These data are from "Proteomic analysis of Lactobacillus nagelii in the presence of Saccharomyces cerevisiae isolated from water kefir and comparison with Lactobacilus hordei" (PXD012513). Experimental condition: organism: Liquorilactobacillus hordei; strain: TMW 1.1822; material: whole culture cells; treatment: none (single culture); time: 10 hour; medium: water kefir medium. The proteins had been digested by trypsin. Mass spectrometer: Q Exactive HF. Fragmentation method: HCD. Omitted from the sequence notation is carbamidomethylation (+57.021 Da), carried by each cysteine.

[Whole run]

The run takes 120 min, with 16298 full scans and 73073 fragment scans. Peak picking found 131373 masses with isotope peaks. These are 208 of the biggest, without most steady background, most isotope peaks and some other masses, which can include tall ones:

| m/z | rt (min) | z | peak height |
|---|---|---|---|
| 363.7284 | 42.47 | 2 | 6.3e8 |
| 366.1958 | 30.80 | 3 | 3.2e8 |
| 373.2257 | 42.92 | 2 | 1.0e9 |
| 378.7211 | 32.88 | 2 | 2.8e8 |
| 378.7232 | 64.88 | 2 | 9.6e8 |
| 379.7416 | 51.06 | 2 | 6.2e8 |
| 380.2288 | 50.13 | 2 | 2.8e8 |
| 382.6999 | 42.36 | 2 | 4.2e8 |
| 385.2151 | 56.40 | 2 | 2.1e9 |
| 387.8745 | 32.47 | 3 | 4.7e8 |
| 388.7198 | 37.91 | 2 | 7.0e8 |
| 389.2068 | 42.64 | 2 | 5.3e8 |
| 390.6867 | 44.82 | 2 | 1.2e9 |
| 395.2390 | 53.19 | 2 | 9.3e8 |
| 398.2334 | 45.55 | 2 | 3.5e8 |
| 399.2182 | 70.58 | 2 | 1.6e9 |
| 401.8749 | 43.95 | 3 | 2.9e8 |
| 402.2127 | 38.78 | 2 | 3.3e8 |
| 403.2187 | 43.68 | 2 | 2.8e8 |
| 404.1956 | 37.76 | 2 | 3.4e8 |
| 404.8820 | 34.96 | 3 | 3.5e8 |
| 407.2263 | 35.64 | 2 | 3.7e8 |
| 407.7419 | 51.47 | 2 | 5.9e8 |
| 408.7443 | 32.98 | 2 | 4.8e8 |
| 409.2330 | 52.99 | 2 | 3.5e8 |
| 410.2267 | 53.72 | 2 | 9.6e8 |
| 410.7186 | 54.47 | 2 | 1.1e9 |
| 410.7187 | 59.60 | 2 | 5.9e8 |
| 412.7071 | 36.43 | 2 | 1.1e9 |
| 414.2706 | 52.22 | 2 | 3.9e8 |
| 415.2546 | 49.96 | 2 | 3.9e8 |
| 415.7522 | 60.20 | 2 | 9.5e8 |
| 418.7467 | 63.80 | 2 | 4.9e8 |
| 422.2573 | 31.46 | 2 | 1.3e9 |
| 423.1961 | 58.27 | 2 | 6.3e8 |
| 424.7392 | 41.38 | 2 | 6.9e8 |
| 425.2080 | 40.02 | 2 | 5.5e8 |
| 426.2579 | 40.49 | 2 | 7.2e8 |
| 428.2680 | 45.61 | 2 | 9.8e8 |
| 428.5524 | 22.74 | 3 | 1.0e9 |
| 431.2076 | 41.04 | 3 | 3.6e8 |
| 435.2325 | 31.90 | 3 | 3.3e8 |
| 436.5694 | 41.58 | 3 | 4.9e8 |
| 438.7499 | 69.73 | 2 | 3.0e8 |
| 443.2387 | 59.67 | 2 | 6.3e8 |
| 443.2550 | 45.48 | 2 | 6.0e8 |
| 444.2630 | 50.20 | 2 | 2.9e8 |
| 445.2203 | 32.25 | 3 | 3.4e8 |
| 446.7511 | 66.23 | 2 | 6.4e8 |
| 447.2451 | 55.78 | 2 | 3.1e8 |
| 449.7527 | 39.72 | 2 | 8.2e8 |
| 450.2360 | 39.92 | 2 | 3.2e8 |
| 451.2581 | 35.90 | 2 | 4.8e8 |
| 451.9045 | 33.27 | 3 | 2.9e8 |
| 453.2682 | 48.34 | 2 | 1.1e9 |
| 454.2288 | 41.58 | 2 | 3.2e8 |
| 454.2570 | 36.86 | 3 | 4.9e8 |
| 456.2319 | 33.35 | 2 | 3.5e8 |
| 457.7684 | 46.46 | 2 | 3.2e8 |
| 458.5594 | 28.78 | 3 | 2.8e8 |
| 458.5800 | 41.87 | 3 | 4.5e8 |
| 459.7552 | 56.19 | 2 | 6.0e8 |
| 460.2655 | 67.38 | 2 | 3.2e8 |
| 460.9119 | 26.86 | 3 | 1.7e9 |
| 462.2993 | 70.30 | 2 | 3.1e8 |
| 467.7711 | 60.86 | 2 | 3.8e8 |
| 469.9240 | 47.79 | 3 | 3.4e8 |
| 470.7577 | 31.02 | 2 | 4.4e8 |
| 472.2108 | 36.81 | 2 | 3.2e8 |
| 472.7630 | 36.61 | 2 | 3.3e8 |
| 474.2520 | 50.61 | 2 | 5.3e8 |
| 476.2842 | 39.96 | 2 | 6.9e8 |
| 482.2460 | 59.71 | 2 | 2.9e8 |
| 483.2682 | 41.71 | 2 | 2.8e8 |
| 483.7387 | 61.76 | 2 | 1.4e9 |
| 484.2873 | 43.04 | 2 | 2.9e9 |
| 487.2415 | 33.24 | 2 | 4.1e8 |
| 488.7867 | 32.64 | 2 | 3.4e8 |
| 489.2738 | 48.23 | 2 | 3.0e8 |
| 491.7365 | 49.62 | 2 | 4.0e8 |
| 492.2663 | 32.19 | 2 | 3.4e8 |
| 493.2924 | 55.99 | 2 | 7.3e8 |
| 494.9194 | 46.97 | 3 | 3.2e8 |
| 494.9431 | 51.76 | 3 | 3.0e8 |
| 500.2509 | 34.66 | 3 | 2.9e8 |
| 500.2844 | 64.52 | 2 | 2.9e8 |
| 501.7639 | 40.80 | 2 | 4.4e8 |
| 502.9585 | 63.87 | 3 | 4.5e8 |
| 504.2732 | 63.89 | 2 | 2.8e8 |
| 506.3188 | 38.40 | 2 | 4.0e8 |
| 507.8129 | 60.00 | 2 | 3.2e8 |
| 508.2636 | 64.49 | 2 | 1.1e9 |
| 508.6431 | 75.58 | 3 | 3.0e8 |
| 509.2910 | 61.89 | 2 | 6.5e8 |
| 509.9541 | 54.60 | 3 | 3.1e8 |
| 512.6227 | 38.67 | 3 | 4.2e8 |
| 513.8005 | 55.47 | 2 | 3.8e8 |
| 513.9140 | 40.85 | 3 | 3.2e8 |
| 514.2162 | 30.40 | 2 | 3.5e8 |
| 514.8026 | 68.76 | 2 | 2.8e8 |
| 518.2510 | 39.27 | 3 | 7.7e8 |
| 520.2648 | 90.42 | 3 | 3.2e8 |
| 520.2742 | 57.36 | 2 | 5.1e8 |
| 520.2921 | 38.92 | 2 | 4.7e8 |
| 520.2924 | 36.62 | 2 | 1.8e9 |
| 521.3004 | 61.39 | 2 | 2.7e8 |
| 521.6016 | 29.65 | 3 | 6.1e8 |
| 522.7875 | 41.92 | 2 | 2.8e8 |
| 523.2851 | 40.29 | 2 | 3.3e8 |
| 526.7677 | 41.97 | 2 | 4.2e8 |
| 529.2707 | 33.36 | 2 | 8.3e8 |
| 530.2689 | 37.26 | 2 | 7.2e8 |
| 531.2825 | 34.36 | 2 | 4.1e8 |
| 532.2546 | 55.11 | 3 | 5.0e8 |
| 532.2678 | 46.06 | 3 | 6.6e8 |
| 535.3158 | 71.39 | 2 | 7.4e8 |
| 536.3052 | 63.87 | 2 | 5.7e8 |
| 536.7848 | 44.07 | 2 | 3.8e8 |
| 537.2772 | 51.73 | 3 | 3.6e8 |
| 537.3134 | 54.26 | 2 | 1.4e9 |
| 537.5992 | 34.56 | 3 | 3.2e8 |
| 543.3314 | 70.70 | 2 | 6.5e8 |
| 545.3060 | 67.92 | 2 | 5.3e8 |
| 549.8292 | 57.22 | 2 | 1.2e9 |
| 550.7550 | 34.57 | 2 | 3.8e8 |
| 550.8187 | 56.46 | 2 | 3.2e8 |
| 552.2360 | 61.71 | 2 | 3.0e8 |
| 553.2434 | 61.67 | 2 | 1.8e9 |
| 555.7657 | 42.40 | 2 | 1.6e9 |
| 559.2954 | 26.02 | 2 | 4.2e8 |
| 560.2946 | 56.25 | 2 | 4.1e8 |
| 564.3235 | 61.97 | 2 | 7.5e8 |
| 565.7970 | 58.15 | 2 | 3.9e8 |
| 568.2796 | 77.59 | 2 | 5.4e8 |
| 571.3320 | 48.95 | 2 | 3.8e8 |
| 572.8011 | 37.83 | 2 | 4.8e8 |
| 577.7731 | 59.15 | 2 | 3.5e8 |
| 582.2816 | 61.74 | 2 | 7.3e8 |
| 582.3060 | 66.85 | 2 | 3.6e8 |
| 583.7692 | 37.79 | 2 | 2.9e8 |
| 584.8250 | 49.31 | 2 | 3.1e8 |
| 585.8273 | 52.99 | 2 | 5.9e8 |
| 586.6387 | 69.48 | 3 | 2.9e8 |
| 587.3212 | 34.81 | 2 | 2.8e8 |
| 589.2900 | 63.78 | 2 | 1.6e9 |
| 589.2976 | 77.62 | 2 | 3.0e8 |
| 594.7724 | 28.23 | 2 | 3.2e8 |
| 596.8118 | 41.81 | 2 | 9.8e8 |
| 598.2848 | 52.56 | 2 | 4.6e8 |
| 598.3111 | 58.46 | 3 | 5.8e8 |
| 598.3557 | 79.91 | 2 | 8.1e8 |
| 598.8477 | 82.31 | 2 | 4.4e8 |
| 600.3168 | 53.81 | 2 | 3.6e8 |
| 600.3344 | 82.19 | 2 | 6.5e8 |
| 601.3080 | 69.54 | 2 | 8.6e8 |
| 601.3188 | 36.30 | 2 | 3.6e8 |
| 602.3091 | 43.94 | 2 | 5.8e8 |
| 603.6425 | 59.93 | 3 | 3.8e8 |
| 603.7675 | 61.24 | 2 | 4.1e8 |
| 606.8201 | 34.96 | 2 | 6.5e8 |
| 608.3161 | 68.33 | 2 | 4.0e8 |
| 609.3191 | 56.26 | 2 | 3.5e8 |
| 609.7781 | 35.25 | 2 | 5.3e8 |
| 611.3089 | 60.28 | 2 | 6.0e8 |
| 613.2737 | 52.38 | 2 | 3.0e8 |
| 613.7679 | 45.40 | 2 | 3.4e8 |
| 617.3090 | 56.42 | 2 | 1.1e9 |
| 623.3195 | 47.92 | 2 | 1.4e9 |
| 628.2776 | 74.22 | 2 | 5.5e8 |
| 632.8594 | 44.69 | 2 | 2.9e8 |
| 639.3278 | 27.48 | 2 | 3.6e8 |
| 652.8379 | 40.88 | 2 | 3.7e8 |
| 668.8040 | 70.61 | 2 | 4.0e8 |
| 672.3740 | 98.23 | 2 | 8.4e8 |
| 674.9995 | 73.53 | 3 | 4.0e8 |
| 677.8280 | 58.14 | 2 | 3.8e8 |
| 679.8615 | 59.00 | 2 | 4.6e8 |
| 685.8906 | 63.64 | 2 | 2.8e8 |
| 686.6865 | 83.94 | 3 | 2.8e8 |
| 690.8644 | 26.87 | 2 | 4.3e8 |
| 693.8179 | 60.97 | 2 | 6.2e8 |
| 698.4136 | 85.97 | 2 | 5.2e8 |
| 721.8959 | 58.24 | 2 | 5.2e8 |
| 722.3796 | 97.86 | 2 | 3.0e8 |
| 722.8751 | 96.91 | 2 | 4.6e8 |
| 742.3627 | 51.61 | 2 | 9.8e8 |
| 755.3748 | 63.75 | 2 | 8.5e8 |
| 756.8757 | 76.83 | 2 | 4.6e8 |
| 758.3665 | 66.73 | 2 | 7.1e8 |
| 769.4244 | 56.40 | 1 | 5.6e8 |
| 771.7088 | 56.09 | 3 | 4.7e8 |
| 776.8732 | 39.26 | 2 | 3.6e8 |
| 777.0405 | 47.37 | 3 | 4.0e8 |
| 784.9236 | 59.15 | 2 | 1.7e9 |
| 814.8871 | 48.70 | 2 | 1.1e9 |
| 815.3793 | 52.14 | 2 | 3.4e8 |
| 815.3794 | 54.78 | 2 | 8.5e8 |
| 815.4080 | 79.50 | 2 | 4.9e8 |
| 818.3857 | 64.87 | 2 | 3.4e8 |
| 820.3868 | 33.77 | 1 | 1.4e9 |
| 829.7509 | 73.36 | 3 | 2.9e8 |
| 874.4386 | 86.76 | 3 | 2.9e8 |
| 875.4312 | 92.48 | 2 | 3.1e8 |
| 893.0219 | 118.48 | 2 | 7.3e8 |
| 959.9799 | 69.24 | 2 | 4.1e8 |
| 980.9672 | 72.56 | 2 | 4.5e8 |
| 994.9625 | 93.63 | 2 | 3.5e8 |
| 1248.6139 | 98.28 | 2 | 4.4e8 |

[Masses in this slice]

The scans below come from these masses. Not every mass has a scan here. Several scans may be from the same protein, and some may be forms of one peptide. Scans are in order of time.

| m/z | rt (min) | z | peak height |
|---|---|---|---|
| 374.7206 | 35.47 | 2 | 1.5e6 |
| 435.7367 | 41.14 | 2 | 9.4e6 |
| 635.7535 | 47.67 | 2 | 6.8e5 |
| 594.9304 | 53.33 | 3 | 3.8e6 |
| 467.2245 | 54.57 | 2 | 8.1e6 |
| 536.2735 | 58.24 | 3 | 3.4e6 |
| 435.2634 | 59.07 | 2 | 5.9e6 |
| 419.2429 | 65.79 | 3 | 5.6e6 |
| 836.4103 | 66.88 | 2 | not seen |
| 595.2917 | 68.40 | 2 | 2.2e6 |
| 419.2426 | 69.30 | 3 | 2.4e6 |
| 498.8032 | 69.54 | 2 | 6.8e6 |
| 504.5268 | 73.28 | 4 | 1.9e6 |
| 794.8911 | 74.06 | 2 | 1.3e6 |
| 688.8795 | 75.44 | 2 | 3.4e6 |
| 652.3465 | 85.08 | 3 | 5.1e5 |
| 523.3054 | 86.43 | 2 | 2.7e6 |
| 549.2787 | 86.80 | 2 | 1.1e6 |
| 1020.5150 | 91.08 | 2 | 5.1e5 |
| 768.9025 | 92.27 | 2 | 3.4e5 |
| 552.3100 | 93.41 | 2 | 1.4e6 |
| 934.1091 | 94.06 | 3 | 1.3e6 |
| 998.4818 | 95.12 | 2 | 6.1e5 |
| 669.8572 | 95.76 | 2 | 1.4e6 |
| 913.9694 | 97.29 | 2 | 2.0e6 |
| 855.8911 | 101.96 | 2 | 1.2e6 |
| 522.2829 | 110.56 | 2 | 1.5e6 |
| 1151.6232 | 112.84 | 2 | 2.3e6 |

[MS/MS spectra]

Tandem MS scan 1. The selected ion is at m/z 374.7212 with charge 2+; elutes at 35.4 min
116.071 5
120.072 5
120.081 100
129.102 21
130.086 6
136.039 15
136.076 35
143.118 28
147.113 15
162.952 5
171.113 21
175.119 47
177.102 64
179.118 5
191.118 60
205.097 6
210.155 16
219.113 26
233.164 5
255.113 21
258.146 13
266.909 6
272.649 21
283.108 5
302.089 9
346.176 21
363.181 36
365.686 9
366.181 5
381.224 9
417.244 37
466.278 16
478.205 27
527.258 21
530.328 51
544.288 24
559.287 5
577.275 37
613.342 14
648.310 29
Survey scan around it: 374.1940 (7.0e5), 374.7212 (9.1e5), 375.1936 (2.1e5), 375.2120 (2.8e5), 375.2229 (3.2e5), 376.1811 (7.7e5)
Fragment matches:
y1 +K	147.113
y4 +AAQ	417.244
y5 +I	530.328
b2 +AF	219.113
y1-H2O	129.102
y1-NH3	130.086
y2-NH3	258.146
a2	191.118
imm. F	120.081
Likeliest peptide: AFIAAQK
Probability: 0.90
Also possible: none
Probable co-eluting peptide: VAVDMGR, charge 2, m/z 374.19; its peaks: b2 171.113, y1 175.119, y3 363.181, y4 478.205, y5 577.275, y6 648.310

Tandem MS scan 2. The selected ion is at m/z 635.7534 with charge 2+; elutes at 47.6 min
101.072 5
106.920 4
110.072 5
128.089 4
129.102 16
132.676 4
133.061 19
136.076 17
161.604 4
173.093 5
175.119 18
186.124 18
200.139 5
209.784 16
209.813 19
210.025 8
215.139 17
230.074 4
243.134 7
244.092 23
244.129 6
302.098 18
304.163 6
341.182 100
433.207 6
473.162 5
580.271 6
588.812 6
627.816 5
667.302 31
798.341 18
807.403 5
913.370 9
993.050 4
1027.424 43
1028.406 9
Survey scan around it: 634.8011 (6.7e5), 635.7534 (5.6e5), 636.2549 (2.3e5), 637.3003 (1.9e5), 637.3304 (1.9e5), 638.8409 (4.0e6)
Fragment matches:
y1 +R	175.119
y2 +E	304.163
y3 +E	433.207
y4 +F	580.271
y5 +S	667.302
y6 +M	798.341
y7 +D	913.370
b2 +DQ	244.092
b4 +ND	473.162
imm. Q	101.072
Likeliest peptide: DQNDMSFEER
Probability: 0.99
Also possible: none

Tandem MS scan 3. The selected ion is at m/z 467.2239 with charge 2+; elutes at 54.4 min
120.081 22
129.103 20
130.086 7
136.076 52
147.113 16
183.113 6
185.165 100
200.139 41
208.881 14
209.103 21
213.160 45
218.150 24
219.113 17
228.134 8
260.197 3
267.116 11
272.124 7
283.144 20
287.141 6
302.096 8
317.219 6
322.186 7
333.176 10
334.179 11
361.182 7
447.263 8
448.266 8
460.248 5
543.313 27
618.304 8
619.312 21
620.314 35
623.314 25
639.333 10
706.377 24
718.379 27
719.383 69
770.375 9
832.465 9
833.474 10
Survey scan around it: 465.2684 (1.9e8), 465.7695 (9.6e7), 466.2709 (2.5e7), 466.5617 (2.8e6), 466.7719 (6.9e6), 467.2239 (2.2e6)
Fragment matches:
y1 +K	147.113
y2 +L	260.197
y5 +ESY	639.333
y6 +M	770.375
y1-H2O	129.103
y1-NH3	130.086
a2	267.116
imm. Y	136.076
Likeliest peptide: YMESYLK
Probability: 0.80
Also possible: FYYVGER [0.15]

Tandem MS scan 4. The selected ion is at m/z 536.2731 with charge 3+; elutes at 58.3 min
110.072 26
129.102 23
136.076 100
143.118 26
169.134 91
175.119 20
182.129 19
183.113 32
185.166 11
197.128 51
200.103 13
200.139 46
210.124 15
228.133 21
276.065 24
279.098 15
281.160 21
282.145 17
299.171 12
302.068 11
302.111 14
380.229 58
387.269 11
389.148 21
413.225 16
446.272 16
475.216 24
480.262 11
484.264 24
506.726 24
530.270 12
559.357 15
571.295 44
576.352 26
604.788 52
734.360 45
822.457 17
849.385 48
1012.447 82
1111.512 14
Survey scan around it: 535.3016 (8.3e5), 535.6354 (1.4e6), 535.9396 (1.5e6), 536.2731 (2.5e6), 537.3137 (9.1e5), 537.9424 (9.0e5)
Fragment matches:
y1 +R	175.119
y3 +HT	413.225
y4 +A	484.264
y5 +S	571.295
y6 +Y	734.360
y7 +D	849.385
y8 +Y	1012.447
y8²⁺	506.726
y9 +V	1111.512
y10²⁺ +P	604.788
b2 +QV	228.133
b3 +A	299.171
b2-H2O	210.124
b3-H2O	281.160
b3-NH3	282.145
b4-H2O	380.229
b6-H2O	576.352
a2	200.139
internal VP-CO	169.134
internal VP	197.128
internal YD	279.098
internal PVYD	475.216
imm. H	110.072
imm. Y	136.076
Likeliest peptide: QVAVPVYDYSAHTR via the M+1 peak
Probability: 0.99
Also possible: none

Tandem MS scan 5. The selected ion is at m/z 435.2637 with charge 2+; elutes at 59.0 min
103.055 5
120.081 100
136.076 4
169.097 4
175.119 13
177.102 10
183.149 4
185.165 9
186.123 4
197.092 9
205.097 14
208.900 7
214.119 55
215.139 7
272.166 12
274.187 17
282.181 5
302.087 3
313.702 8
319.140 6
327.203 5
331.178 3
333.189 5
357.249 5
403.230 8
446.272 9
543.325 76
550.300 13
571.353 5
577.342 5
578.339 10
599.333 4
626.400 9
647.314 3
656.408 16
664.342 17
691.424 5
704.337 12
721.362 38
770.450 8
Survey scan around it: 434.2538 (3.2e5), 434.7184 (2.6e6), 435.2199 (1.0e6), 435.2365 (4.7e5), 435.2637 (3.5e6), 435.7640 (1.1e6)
Fragment matches:
y1 +R	175.119
y3 +GT	333.189
y4 +L	446.272
y5 +P	543.325
y5²⁺	272.166
y6 +L	656.408
y7 +N	770.450
b2 +VN	214.119
b3 +L	327.203
b2-NH3	197.092
a2	186.123
Likeliest peptide: VNLPLGTR
Probability: 0.99
Also possible: none

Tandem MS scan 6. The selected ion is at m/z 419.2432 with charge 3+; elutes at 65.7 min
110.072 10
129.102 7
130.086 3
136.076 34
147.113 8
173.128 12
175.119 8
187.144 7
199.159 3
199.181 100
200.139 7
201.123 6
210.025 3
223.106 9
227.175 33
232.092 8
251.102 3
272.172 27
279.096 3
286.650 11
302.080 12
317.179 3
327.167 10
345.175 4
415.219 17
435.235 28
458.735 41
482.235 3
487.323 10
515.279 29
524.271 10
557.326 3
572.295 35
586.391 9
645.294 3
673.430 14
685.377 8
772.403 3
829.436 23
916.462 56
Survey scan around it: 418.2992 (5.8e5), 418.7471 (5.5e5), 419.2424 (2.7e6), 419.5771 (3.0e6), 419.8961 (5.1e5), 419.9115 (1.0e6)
Fragment matches:
y1 +R	175.119
y7	916.462
y7²⁺	458.735
y8²⁺ +L	515.279
b2 +IL	227.175
y5-H2O	645.294
a2	199.181
Likeliest peptide: ILLRPFPDER
Probability: 0.70
Also possible: none

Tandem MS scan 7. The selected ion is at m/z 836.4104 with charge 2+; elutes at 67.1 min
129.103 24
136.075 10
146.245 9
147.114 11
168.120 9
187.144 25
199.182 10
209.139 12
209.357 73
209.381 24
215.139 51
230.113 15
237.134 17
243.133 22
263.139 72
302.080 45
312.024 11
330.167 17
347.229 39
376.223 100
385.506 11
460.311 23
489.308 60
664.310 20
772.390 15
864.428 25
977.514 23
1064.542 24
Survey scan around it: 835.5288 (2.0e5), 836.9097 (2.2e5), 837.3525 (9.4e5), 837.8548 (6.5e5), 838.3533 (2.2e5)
Fragment matches: -
Likeliest peptide: not identified
Some peaks fit a peptide that may have been co-isolated: LESYNSISLSAEETK, charge 2, m/z 835.91; its peaks: y1 147.114, b2 243.133, b3 330.167, y6 664.310, y8 864.428, y9 977.514, y10 1064.542

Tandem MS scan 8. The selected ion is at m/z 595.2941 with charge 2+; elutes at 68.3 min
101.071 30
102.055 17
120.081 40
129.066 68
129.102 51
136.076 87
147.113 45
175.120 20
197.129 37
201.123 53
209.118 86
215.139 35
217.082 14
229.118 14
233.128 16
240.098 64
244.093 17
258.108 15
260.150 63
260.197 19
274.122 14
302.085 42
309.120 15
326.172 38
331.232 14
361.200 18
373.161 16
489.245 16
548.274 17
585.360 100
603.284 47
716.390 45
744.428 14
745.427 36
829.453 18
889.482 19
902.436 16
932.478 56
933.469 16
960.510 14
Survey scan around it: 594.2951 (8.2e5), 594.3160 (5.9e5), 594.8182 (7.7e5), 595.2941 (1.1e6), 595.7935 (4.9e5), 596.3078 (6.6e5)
Fragment matches:
y1 +K	147.113
y2 +I	260.197
y5 +PDL	585.360
y8 +SEM	932.478
b2 +EQ	258.108
y1-H2O	129.102
b2-H2O	240.098
a1	102.055
internal PDL	326.172
imm. Q	101.071
Likeliest peptide: EQSEMPDLIK
Probability: 0.90
Also possible: none

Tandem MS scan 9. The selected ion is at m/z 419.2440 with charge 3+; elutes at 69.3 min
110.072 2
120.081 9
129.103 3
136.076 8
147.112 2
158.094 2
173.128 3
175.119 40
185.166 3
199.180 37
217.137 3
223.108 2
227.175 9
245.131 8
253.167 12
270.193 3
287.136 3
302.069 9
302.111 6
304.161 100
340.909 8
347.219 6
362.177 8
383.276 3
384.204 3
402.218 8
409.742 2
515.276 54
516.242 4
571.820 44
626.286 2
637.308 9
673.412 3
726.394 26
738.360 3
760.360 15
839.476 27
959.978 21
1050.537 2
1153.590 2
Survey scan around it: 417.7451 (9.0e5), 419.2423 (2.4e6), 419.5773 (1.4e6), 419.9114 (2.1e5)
Fragment matches:
y1 +R	175.119
y2 +E	304.161
y4 +PD	516.242
y6 +PF	760.360
y8²⁺ +LR	515.276
y9²⁺ +L	571.820
b2 +IL	227.175
y1-NH3	158.094
y2-NH3	287.136
a2	199.180
internal LR	270.193
internal LLR	383.276
imm. F	120.081
Likeliest peptide: ILLRPFPDER
Probability: 0.99
Also possible: none

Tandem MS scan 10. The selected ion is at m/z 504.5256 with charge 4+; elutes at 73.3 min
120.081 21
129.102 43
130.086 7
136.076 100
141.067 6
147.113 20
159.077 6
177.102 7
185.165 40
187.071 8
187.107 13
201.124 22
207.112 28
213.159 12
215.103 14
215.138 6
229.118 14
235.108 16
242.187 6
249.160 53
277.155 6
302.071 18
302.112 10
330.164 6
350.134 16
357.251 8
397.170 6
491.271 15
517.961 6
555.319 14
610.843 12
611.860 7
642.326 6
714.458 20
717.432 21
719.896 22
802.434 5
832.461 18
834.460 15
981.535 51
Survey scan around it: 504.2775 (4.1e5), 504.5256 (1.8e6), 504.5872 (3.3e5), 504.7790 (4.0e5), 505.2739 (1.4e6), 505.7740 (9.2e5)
Fragment matches: -
Likeliest peptide: unknown

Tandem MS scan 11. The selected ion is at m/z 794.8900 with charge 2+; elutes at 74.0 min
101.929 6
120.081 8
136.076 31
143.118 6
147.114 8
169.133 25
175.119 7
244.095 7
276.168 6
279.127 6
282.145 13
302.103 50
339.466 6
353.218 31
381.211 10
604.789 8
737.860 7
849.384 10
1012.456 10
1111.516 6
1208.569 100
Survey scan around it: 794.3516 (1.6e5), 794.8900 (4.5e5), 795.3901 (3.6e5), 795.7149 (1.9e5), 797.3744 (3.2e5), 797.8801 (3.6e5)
Fragment matches:
y1 +R	175.119
y2 +T	276.168
y7	849.384
y8 +Y	1012.456
y9 +V	1111.516
y10 +P	1208.569
y10²⁺	604.789
b3 +(pyro)-QVA	282.145
b4 +V	381.211
a4	353.218
imm. Y	136.076
Likeliest peptide: (pyro)-QVAVPVYDYSAHTR
Probability: 0.99
Also possible: none

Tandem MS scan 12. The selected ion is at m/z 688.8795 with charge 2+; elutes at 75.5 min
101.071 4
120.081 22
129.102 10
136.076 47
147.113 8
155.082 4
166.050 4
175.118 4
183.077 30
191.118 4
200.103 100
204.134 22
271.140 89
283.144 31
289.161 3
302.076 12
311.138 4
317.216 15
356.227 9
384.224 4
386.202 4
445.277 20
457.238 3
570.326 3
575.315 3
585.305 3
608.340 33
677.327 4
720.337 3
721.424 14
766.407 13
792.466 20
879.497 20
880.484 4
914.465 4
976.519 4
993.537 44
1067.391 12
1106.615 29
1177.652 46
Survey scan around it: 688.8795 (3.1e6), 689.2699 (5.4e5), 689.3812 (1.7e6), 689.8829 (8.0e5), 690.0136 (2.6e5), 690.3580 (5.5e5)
Fragment matches:
y1 +K	147.113
y2 +G	204.134
y3 +I	317.216
y5 +GA	445.277
y6 +Y	608.340
y7 +I	721.424
y8 +A	792.466
y9 +S	879.497
y10 +N	993.537
y11 +L	1106.615
y12 +A	1177.652
b2 +AQ	200.103
b3 +A	271.140
b4 +L	384.224
b6 +NS	585.305
y1-H2O	129.102
y10-NH3	976.519
b2-NH3	183.077
b9-H2O	914.465
a4	356.227
internal ALNS	386.202
imm. Q	101.071
imm. Y	136.076
Likeliest peptide: AQALNSAIYGAIGK
Probability: 0.99
Also possible: none

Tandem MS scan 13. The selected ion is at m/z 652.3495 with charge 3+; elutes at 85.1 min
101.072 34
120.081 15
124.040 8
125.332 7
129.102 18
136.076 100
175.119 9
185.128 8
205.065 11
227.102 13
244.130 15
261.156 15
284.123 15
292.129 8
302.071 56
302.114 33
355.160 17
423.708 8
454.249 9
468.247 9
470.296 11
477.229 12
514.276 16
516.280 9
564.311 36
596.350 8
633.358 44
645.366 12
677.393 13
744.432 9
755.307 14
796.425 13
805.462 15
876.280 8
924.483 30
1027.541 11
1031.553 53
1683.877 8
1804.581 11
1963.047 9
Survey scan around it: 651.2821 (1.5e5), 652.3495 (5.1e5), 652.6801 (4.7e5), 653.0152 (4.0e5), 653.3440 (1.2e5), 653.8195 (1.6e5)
Fragment matches:
y2 +NK	261.156
y5 +GFV	564.311
y6 +L	677.393
y7 +Q	805.462
y9 +PE	1031.553
y9²⁺	516.280
b2 +KD	244.130
b4 +LL	470.296
b5 +Y	633.358
b6 +Y	796.425
b7 +Q	924.483
y1-H2O	129.102
b2-NH3	227.102
internal YQ	292.129
internal QPE	355.160
internal PEQL	468.247
imm. Q	101.072
imm. F	120.081
imm. Y	136.076
Likeliest peptide: KDLLYYQPEQLGFVNK
Probability: 0.99
Also possible: none

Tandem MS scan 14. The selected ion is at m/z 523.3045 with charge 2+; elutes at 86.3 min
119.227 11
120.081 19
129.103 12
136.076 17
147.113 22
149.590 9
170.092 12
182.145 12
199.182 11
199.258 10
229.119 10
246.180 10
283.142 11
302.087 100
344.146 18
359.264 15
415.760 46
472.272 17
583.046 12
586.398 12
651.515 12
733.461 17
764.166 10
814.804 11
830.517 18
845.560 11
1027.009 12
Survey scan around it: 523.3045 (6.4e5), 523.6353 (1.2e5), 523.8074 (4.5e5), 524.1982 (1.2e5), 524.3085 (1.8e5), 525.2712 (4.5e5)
Fragment matches:
y1 +K	147.113
y2 +V	246.180
y3 +L	359.264
y5 +NI	586.398
y6 +F	733.461
y7 +P	830.517
y7²⁺	415.760
y1-H2O	129.103
imm. F	120.081
Likeliest peptide: GGTPFNILVK
Probability: 0.99
Also possible: none

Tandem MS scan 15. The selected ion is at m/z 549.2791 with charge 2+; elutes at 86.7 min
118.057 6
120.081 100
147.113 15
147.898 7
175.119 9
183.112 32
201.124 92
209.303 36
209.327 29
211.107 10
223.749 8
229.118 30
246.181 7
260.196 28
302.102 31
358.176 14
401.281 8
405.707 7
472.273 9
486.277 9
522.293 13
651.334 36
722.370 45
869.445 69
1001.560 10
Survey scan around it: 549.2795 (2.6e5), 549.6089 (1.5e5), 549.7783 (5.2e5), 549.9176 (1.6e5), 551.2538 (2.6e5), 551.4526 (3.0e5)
Fragment matches:
y1 +K	147.113
y2 +L	260.196
y4 +FD	522.293
y5 +E	651.334
y6 +A	722.370
y7 +F	869.445
b2 +EV	229.118
b2-H2O	211.107
b3-H2O	358.176
a2	201.124
imm. F	120.081
Likeliest peptide: EVFAEFDLK
Probability: 0.99
Also possible: none

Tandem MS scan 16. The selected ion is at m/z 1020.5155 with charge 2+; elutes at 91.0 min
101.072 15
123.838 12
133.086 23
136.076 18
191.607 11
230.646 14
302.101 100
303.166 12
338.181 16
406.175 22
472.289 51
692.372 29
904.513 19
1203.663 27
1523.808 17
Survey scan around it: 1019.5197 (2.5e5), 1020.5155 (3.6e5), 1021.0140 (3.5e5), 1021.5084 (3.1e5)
Fragment matches:
y4	472.289
y6 +GY	692.372
y8 +IV	904.513
y11 +GIE	1203.663
b3 +YNQ	406.175
imm. Q	101.072
imm. Y	136.076
Likeliest peptide: YNQMTQAGIEIVGYPSIR
Probability: 0.90
Also possible: none

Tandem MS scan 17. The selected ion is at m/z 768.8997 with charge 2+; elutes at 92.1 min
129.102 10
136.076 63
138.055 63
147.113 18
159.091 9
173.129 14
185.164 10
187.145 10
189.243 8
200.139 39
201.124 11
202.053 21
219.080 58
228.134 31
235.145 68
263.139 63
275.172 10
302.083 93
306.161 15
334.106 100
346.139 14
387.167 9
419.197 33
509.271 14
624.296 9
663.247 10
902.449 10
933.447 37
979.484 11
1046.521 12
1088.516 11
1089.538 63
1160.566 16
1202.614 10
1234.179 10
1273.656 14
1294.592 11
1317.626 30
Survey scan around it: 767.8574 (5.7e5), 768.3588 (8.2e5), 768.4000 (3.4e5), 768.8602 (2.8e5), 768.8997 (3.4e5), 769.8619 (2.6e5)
Fragment matches:
y1 +K	147.113
y9	933.447
y10 +I	1046.521
y11 +N	1160.566
y12 +I	1273.656
b2 +YV	263.139
y1-H2O	129.102
y2-H2O	200.139
y2-NH3	201.124
a2	235.145
imm. Y	136.076
Likeliest peptide: YVINIDSDGILDAK via the M+1 peak
Probability: 0.90
Also possible: none

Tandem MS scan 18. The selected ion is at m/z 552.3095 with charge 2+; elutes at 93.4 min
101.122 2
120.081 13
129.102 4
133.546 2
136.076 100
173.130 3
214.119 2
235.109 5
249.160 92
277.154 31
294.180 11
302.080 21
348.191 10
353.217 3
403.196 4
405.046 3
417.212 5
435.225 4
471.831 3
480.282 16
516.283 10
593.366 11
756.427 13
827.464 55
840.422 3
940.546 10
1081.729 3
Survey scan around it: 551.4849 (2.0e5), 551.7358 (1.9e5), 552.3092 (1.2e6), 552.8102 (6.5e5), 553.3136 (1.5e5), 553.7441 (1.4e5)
Fragment matches:
y2 +FK	294.180
y4 +SV	480.282
y5 +I	593.366
y6 +Y	756.427
y7 +A	827.464
y8 +L	940.546
b2 +YL	277.154
b3 +A	348.191
y1-H2O	129.102
a2	249.160
internal AY	235.109
internal AYIS	435.225
imm. F	120.081
imm. Y	136.076
Likeliest peptide: YLAYISVFK
Probability: 0.99
Also possible: none

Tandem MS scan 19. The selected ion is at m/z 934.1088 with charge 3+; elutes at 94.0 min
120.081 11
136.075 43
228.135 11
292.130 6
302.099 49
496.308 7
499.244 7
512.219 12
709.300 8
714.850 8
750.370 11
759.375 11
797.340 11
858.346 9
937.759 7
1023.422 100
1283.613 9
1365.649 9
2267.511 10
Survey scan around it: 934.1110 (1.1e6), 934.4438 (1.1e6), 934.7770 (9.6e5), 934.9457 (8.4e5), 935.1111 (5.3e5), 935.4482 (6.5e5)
Fragment matches:
y7	797.340
y9 +PE	1023.422
y9²⁺	512.219
b2 +QV	228.135
b12	1283.613
b14²⁺ +YA	759.375
b13-H2O²⁺	714.850
b14-H2O²⁺	750.370
internal YQ	292.130
imm. F	120.081
imm. Y	136.075
Likeliest peptide: QVIEAGHSGIYQYAFLPESGKDEDF
Probability: 0.60
Also possible: none

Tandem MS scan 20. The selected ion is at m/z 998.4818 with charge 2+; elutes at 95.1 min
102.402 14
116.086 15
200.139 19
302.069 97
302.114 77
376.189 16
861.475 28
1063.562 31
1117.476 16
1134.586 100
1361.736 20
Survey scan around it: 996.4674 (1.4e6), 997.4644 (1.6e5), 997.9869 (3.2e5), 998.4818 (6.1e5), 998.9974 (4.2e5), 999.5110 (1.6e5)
Fragment matches:
y3 +SNR	376.189
y8	861.475
y10 +AM	1063.562
y11 +A	1134.586
y13 +NI	1361.736
b10-NH3	1117.476
Likeliest peptide: FENNENIAAMTGTILSNR via the M+1 peak
Probability: 0.80
Also possible: none

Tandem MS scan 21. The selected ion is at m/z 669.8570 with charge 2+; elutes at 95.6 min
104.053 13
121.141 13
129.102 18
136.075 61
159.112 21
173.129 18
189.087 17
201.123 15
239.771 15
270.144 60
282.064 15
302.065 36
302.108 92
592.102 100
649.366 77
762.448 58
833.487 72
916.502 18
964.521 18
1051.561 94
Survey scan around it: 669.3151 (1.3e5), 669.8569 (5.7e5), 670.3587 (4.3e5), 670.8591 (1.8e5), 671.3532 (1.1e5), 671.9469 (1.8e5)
Fragment matches:
y5	649.366
y6 +I	762.448
y7 +A	833.487
y8 +M	964.521
y9 +S	1051.561
b2 +TS	189.087
y1-H2O	129.102
b3-H2O	270.144
imm. M	104.053
Likeliest peptide: TSVSMAIFNQLK
Probability: 0.99
Also possible: none

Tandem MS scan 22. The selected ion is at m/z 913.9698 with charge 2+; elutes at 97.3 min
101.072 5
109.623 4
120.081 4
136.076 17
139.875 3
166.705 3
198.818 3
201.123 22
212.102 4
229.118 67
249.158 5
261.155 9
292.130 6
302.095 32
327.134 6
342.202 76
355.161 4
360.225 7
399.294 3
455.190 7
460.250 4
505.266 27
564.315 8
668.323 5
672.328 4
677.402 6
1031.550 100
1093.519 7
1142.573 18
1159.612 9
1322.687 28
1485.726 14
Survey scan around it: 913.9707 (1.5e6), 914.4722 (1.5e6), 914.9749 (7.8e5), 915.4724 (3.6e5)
Compared with scan 13, the neutral mass is about 128.10 Da lighter. Recurring here: that scan's y2, y5, y6 and y9. Moved by the same mass: that scan's b4 to 342.202 (b3 here), b5 to 505.266 (b4 here), b6 to 668.323 (b5 here).
Fragment matches:
y2 +NK	261.155
y3 +V	360.225
y5 +GF	564.315
y6 +L	677.402
y9 +PEQ	1031.550
y10 +Q	1159.612
y11 +Y	1322.687
y12 +Y	1485.726
b2 +DL	229.118
b3 +L	342.202
b4 +Y	505.266
b5 +Y	668.323
y10-NH3	1142.573
a2	201.123
internal YQ	292.130
internal YY	327.134
internal QPE	355.161
internal YYQ	455.190
imm. Q	101.072
imm. F	120.081
imm. Y	136.076
Likeliest peptide: DLLYYQPEQLGFVNK
Probability: 0.99
Also possible: none

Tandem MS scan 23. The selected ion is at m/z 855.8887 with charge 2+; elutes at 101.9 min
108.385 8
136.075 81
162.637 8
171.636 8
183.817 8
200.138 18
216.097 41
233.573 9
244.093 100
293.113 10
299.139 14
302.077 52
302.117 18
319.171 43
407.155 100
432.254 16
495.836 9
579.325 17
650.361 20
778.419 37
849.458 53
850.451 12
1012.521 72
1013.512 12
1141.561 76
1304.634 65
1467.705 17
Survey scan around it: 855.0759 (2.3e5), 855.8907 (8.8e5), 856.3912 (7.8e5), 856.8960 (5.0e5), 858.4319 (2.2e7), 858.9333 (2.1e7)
Fragment matches:
y3 +SGR	319.171
y4 +L	432.254
y5 +F	579.325
y6 +A	650.361
y7 +Q	778.419
y8 +A	849.458
y9 +Y	1012.521
y10 +E	1141.561
y11 +Y	1304.634
y12 +Y	1467.705
b2 +NE	244.093
b3 +Y	407.155
a2	216.097
internal EY	293.113
imm. Y	136.075
Likeliest peptide: NEYYEYAQAFLSGR
Probability: 0.99
Also possible: none

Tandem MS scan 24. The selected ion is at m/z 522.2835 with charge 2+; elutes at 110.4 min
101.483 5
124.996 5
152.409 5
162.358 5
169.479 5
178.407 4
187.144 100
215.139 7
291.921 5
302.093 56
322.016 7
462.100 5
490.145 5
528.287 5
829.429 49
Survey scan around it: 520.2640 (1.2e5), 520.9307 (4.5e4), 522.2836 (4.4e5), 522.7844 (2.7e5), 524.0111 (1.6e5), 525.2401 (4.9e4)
Fragment matches:
y4	528.287
y7 +GLM	829.429
b2 +TI	215.139
a2	187.144
Likeliest peptide: TIGLMSFFK
Probability: 0.90
Also possible: none

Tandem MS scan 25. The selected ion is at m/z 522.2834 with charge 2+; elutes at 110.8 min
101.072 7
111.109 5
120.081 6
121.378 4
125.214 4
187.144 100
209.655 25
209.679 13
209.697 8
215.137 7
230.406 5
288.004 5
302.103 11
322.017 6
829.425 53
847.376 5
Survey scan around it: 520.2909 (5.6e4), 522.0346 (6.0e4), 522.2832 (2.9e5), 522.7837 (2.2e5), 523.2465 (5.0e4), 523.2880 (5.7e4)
Fragment matches:
y7	829.425
b2 +TI	215.137
a2	187.144
imm. F	120.081
Likeliest peptide: TIGLMSFFK
Probability: 0.60
Also possible: none

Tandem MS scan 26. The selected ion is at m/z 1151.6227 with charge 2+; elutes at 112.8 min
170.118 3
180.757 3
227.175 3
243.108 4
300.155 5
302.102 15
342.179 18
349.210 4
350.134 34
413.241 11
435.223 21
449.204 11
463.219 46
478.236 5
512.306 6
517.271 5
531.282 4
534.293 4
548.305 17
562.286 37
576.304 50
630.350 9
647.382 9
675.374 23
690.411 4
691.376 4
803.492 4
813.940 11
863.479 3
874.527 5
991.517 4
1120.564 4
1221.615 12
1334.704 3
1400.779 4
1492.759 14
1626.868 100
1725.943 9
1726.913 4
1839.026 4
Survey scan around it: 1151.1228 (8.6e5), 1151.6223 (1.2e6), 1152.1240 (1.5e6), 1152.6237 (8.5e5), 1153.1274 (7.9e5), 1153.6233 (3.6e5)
Fragment matches:
y3 +TTK	349.210
y6 +DLL	690.411
y7 +I	803.492
y8 +A	874.527
y14	1400.779
y16 +PE	1626.868
y16²⁺	813.940
y17 +V	1725.943
y17²⁺	863.479
y18 +I	1839.026
b3 +YAD	350.134
b4 +I	463.219
b5 +I	576.304
b6 +V	675.374
a4	435.223
a5	548.305
a6	647.382
internal II	227.175
internal NQ	243.108
internal ADI	300.155
internal NQV	342.179
internal ADII	413.241
Likeliest peptide: YADIIVPEGGANQVAIDLLTTK via the M+1 peak
Probability: 0.90
Also possible: none

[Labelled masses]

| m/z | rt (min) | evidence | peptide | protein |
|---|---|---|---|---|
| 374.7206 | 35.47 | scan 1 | AFIAAQK | hisZ |
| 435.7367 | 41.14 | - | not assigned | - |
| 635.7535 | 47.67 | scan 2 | DQNDMSFEER | udk |
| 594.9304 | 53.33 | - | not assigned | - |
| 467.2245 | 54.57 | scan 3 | YMESYLK (uncertain) | - |
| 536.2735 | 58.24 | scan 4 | QVAVPVYDYSAHTR via the M+1 peak | udk |
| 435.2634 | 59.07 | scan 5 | VNLPLGTR | hisZ |
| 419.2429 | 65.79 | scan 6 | ILLRPFPDER (uncertain) | Putative glycosyltransferase, exosortase G system-associated (A0A3S6QXH8), if the peptide is right |
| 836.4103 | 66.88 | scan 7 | not assigned | - |
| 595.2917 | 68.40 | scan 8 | EQSEMPDLIK | PTS mannose transporter subunit IIA (A0A3Q8CAS3) |
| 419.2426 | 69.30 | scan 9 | ILLRPFPDER | Putative glycosyltransferase, exosortase G system-associated (A0A3S6QXH8) |
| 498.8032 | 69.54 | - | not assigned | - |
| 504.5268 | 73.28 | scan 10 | not assigned | - |
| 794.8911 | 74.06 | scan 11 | (pyro)-QVAVPVYDYSAHTR | udk |
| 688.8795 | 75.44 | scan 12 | AQALNSAIYGAIGK | Putative glycosyltransferase, exosortase G system-associated (A0A3S6QXH8) |
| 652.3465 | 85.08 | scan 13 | KDLLYYQPEQLGFVNK | hisZ |
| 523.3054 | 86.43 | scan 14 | GGTPFNILVK | PTS mannose transporter subunit IIA (A0A3Q8CAS3) |
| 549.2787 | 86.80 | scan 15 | EVFAEFDLK | hisZ |
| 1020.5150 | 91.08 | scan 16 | YNQMTQAGIEIVGYPSIR | hisZ |
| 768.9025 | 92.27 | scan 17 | YVINIDSDGILDAK via the M+1 peak | Putative glycosyltransferase, exosortase G system-associated (A0A3S6QXH8) |
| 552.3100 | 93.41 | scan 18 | YLAYISVFK | hisZ |
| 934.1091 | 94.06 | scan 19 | QVIEAGHSGIYQYAFLPESGKDEDF (uncertain) | PTS mannose transporter subunit IIA (A0A3Q8CAS3), if the peptide is right |
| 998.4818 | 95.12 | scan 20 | FENNENIAAMTGTILSNR via the M+1 peak (uncertain) | Putative glycosyltransferase, exosortase G system-associated (A0A3S6QXH8), if the peptide is right |
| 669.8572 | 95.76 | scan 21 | TSVSMAIFNQLK | udk |
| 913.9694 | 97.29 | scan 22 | DLLYYQPEQLGFVNK | hisZ |
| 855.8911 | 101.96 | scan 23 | NEYYEYAQAFLSGR | Putative glycosyltransferase, exosortase G system-associated (A0A3S6QXH8) |
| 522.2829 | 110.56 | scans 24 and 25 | TIGLMSFFK | Putative glycosyltransferase, exosortase G system-associated (A0A3S6QXH8) |
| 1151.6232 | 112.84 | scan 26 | YADIIVPEGGANQVAIDLLTTK via the M+1 peak | udk |

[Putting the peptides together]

- Scans 1, 5, 13, 15, 16, 18 and 22: 7 peptides of ATP phosphoribosyltransferase regulatory subunit (hisZ, A0A3Q8C9W1, Liquorilactobacillus hordei). These scans cover residues 4-11, 49-57, 114-131, 191-199, 327-342 and 360-366 of its 389 residues.
- Scans 2, 4, 11, 21 and 26: 4 peptides of Uridine kinase (udk, A0A3Q8CK51, Liquorilactobacillus hordei). These scans cover residues 24-35, 50-59, 87-100 and 184-205 of its 218 residues.
- Scans 8 and 14: 2 peptides of PTS mannose transporter subunit IIA (BSQ49_12395, A0A3Q8CAS3, Liquorilactobacillus hordei). These scans cover residues 69-78 and 105-114 of its 139 residues. Scan 19 may belong here too.
- Scans 9, 12, 17, 23 and 24: 5 peptides of Putative glycosyltransferase, exosortase G system-associated (BSQ49_04450, A0A3S6QXH8, Liquorilactobacillus hordei). These scans cover residues 125-152, 195-208, 303-311 and 372-381 of its 449 residues. Scans 6, 20 and 25 may belong here too.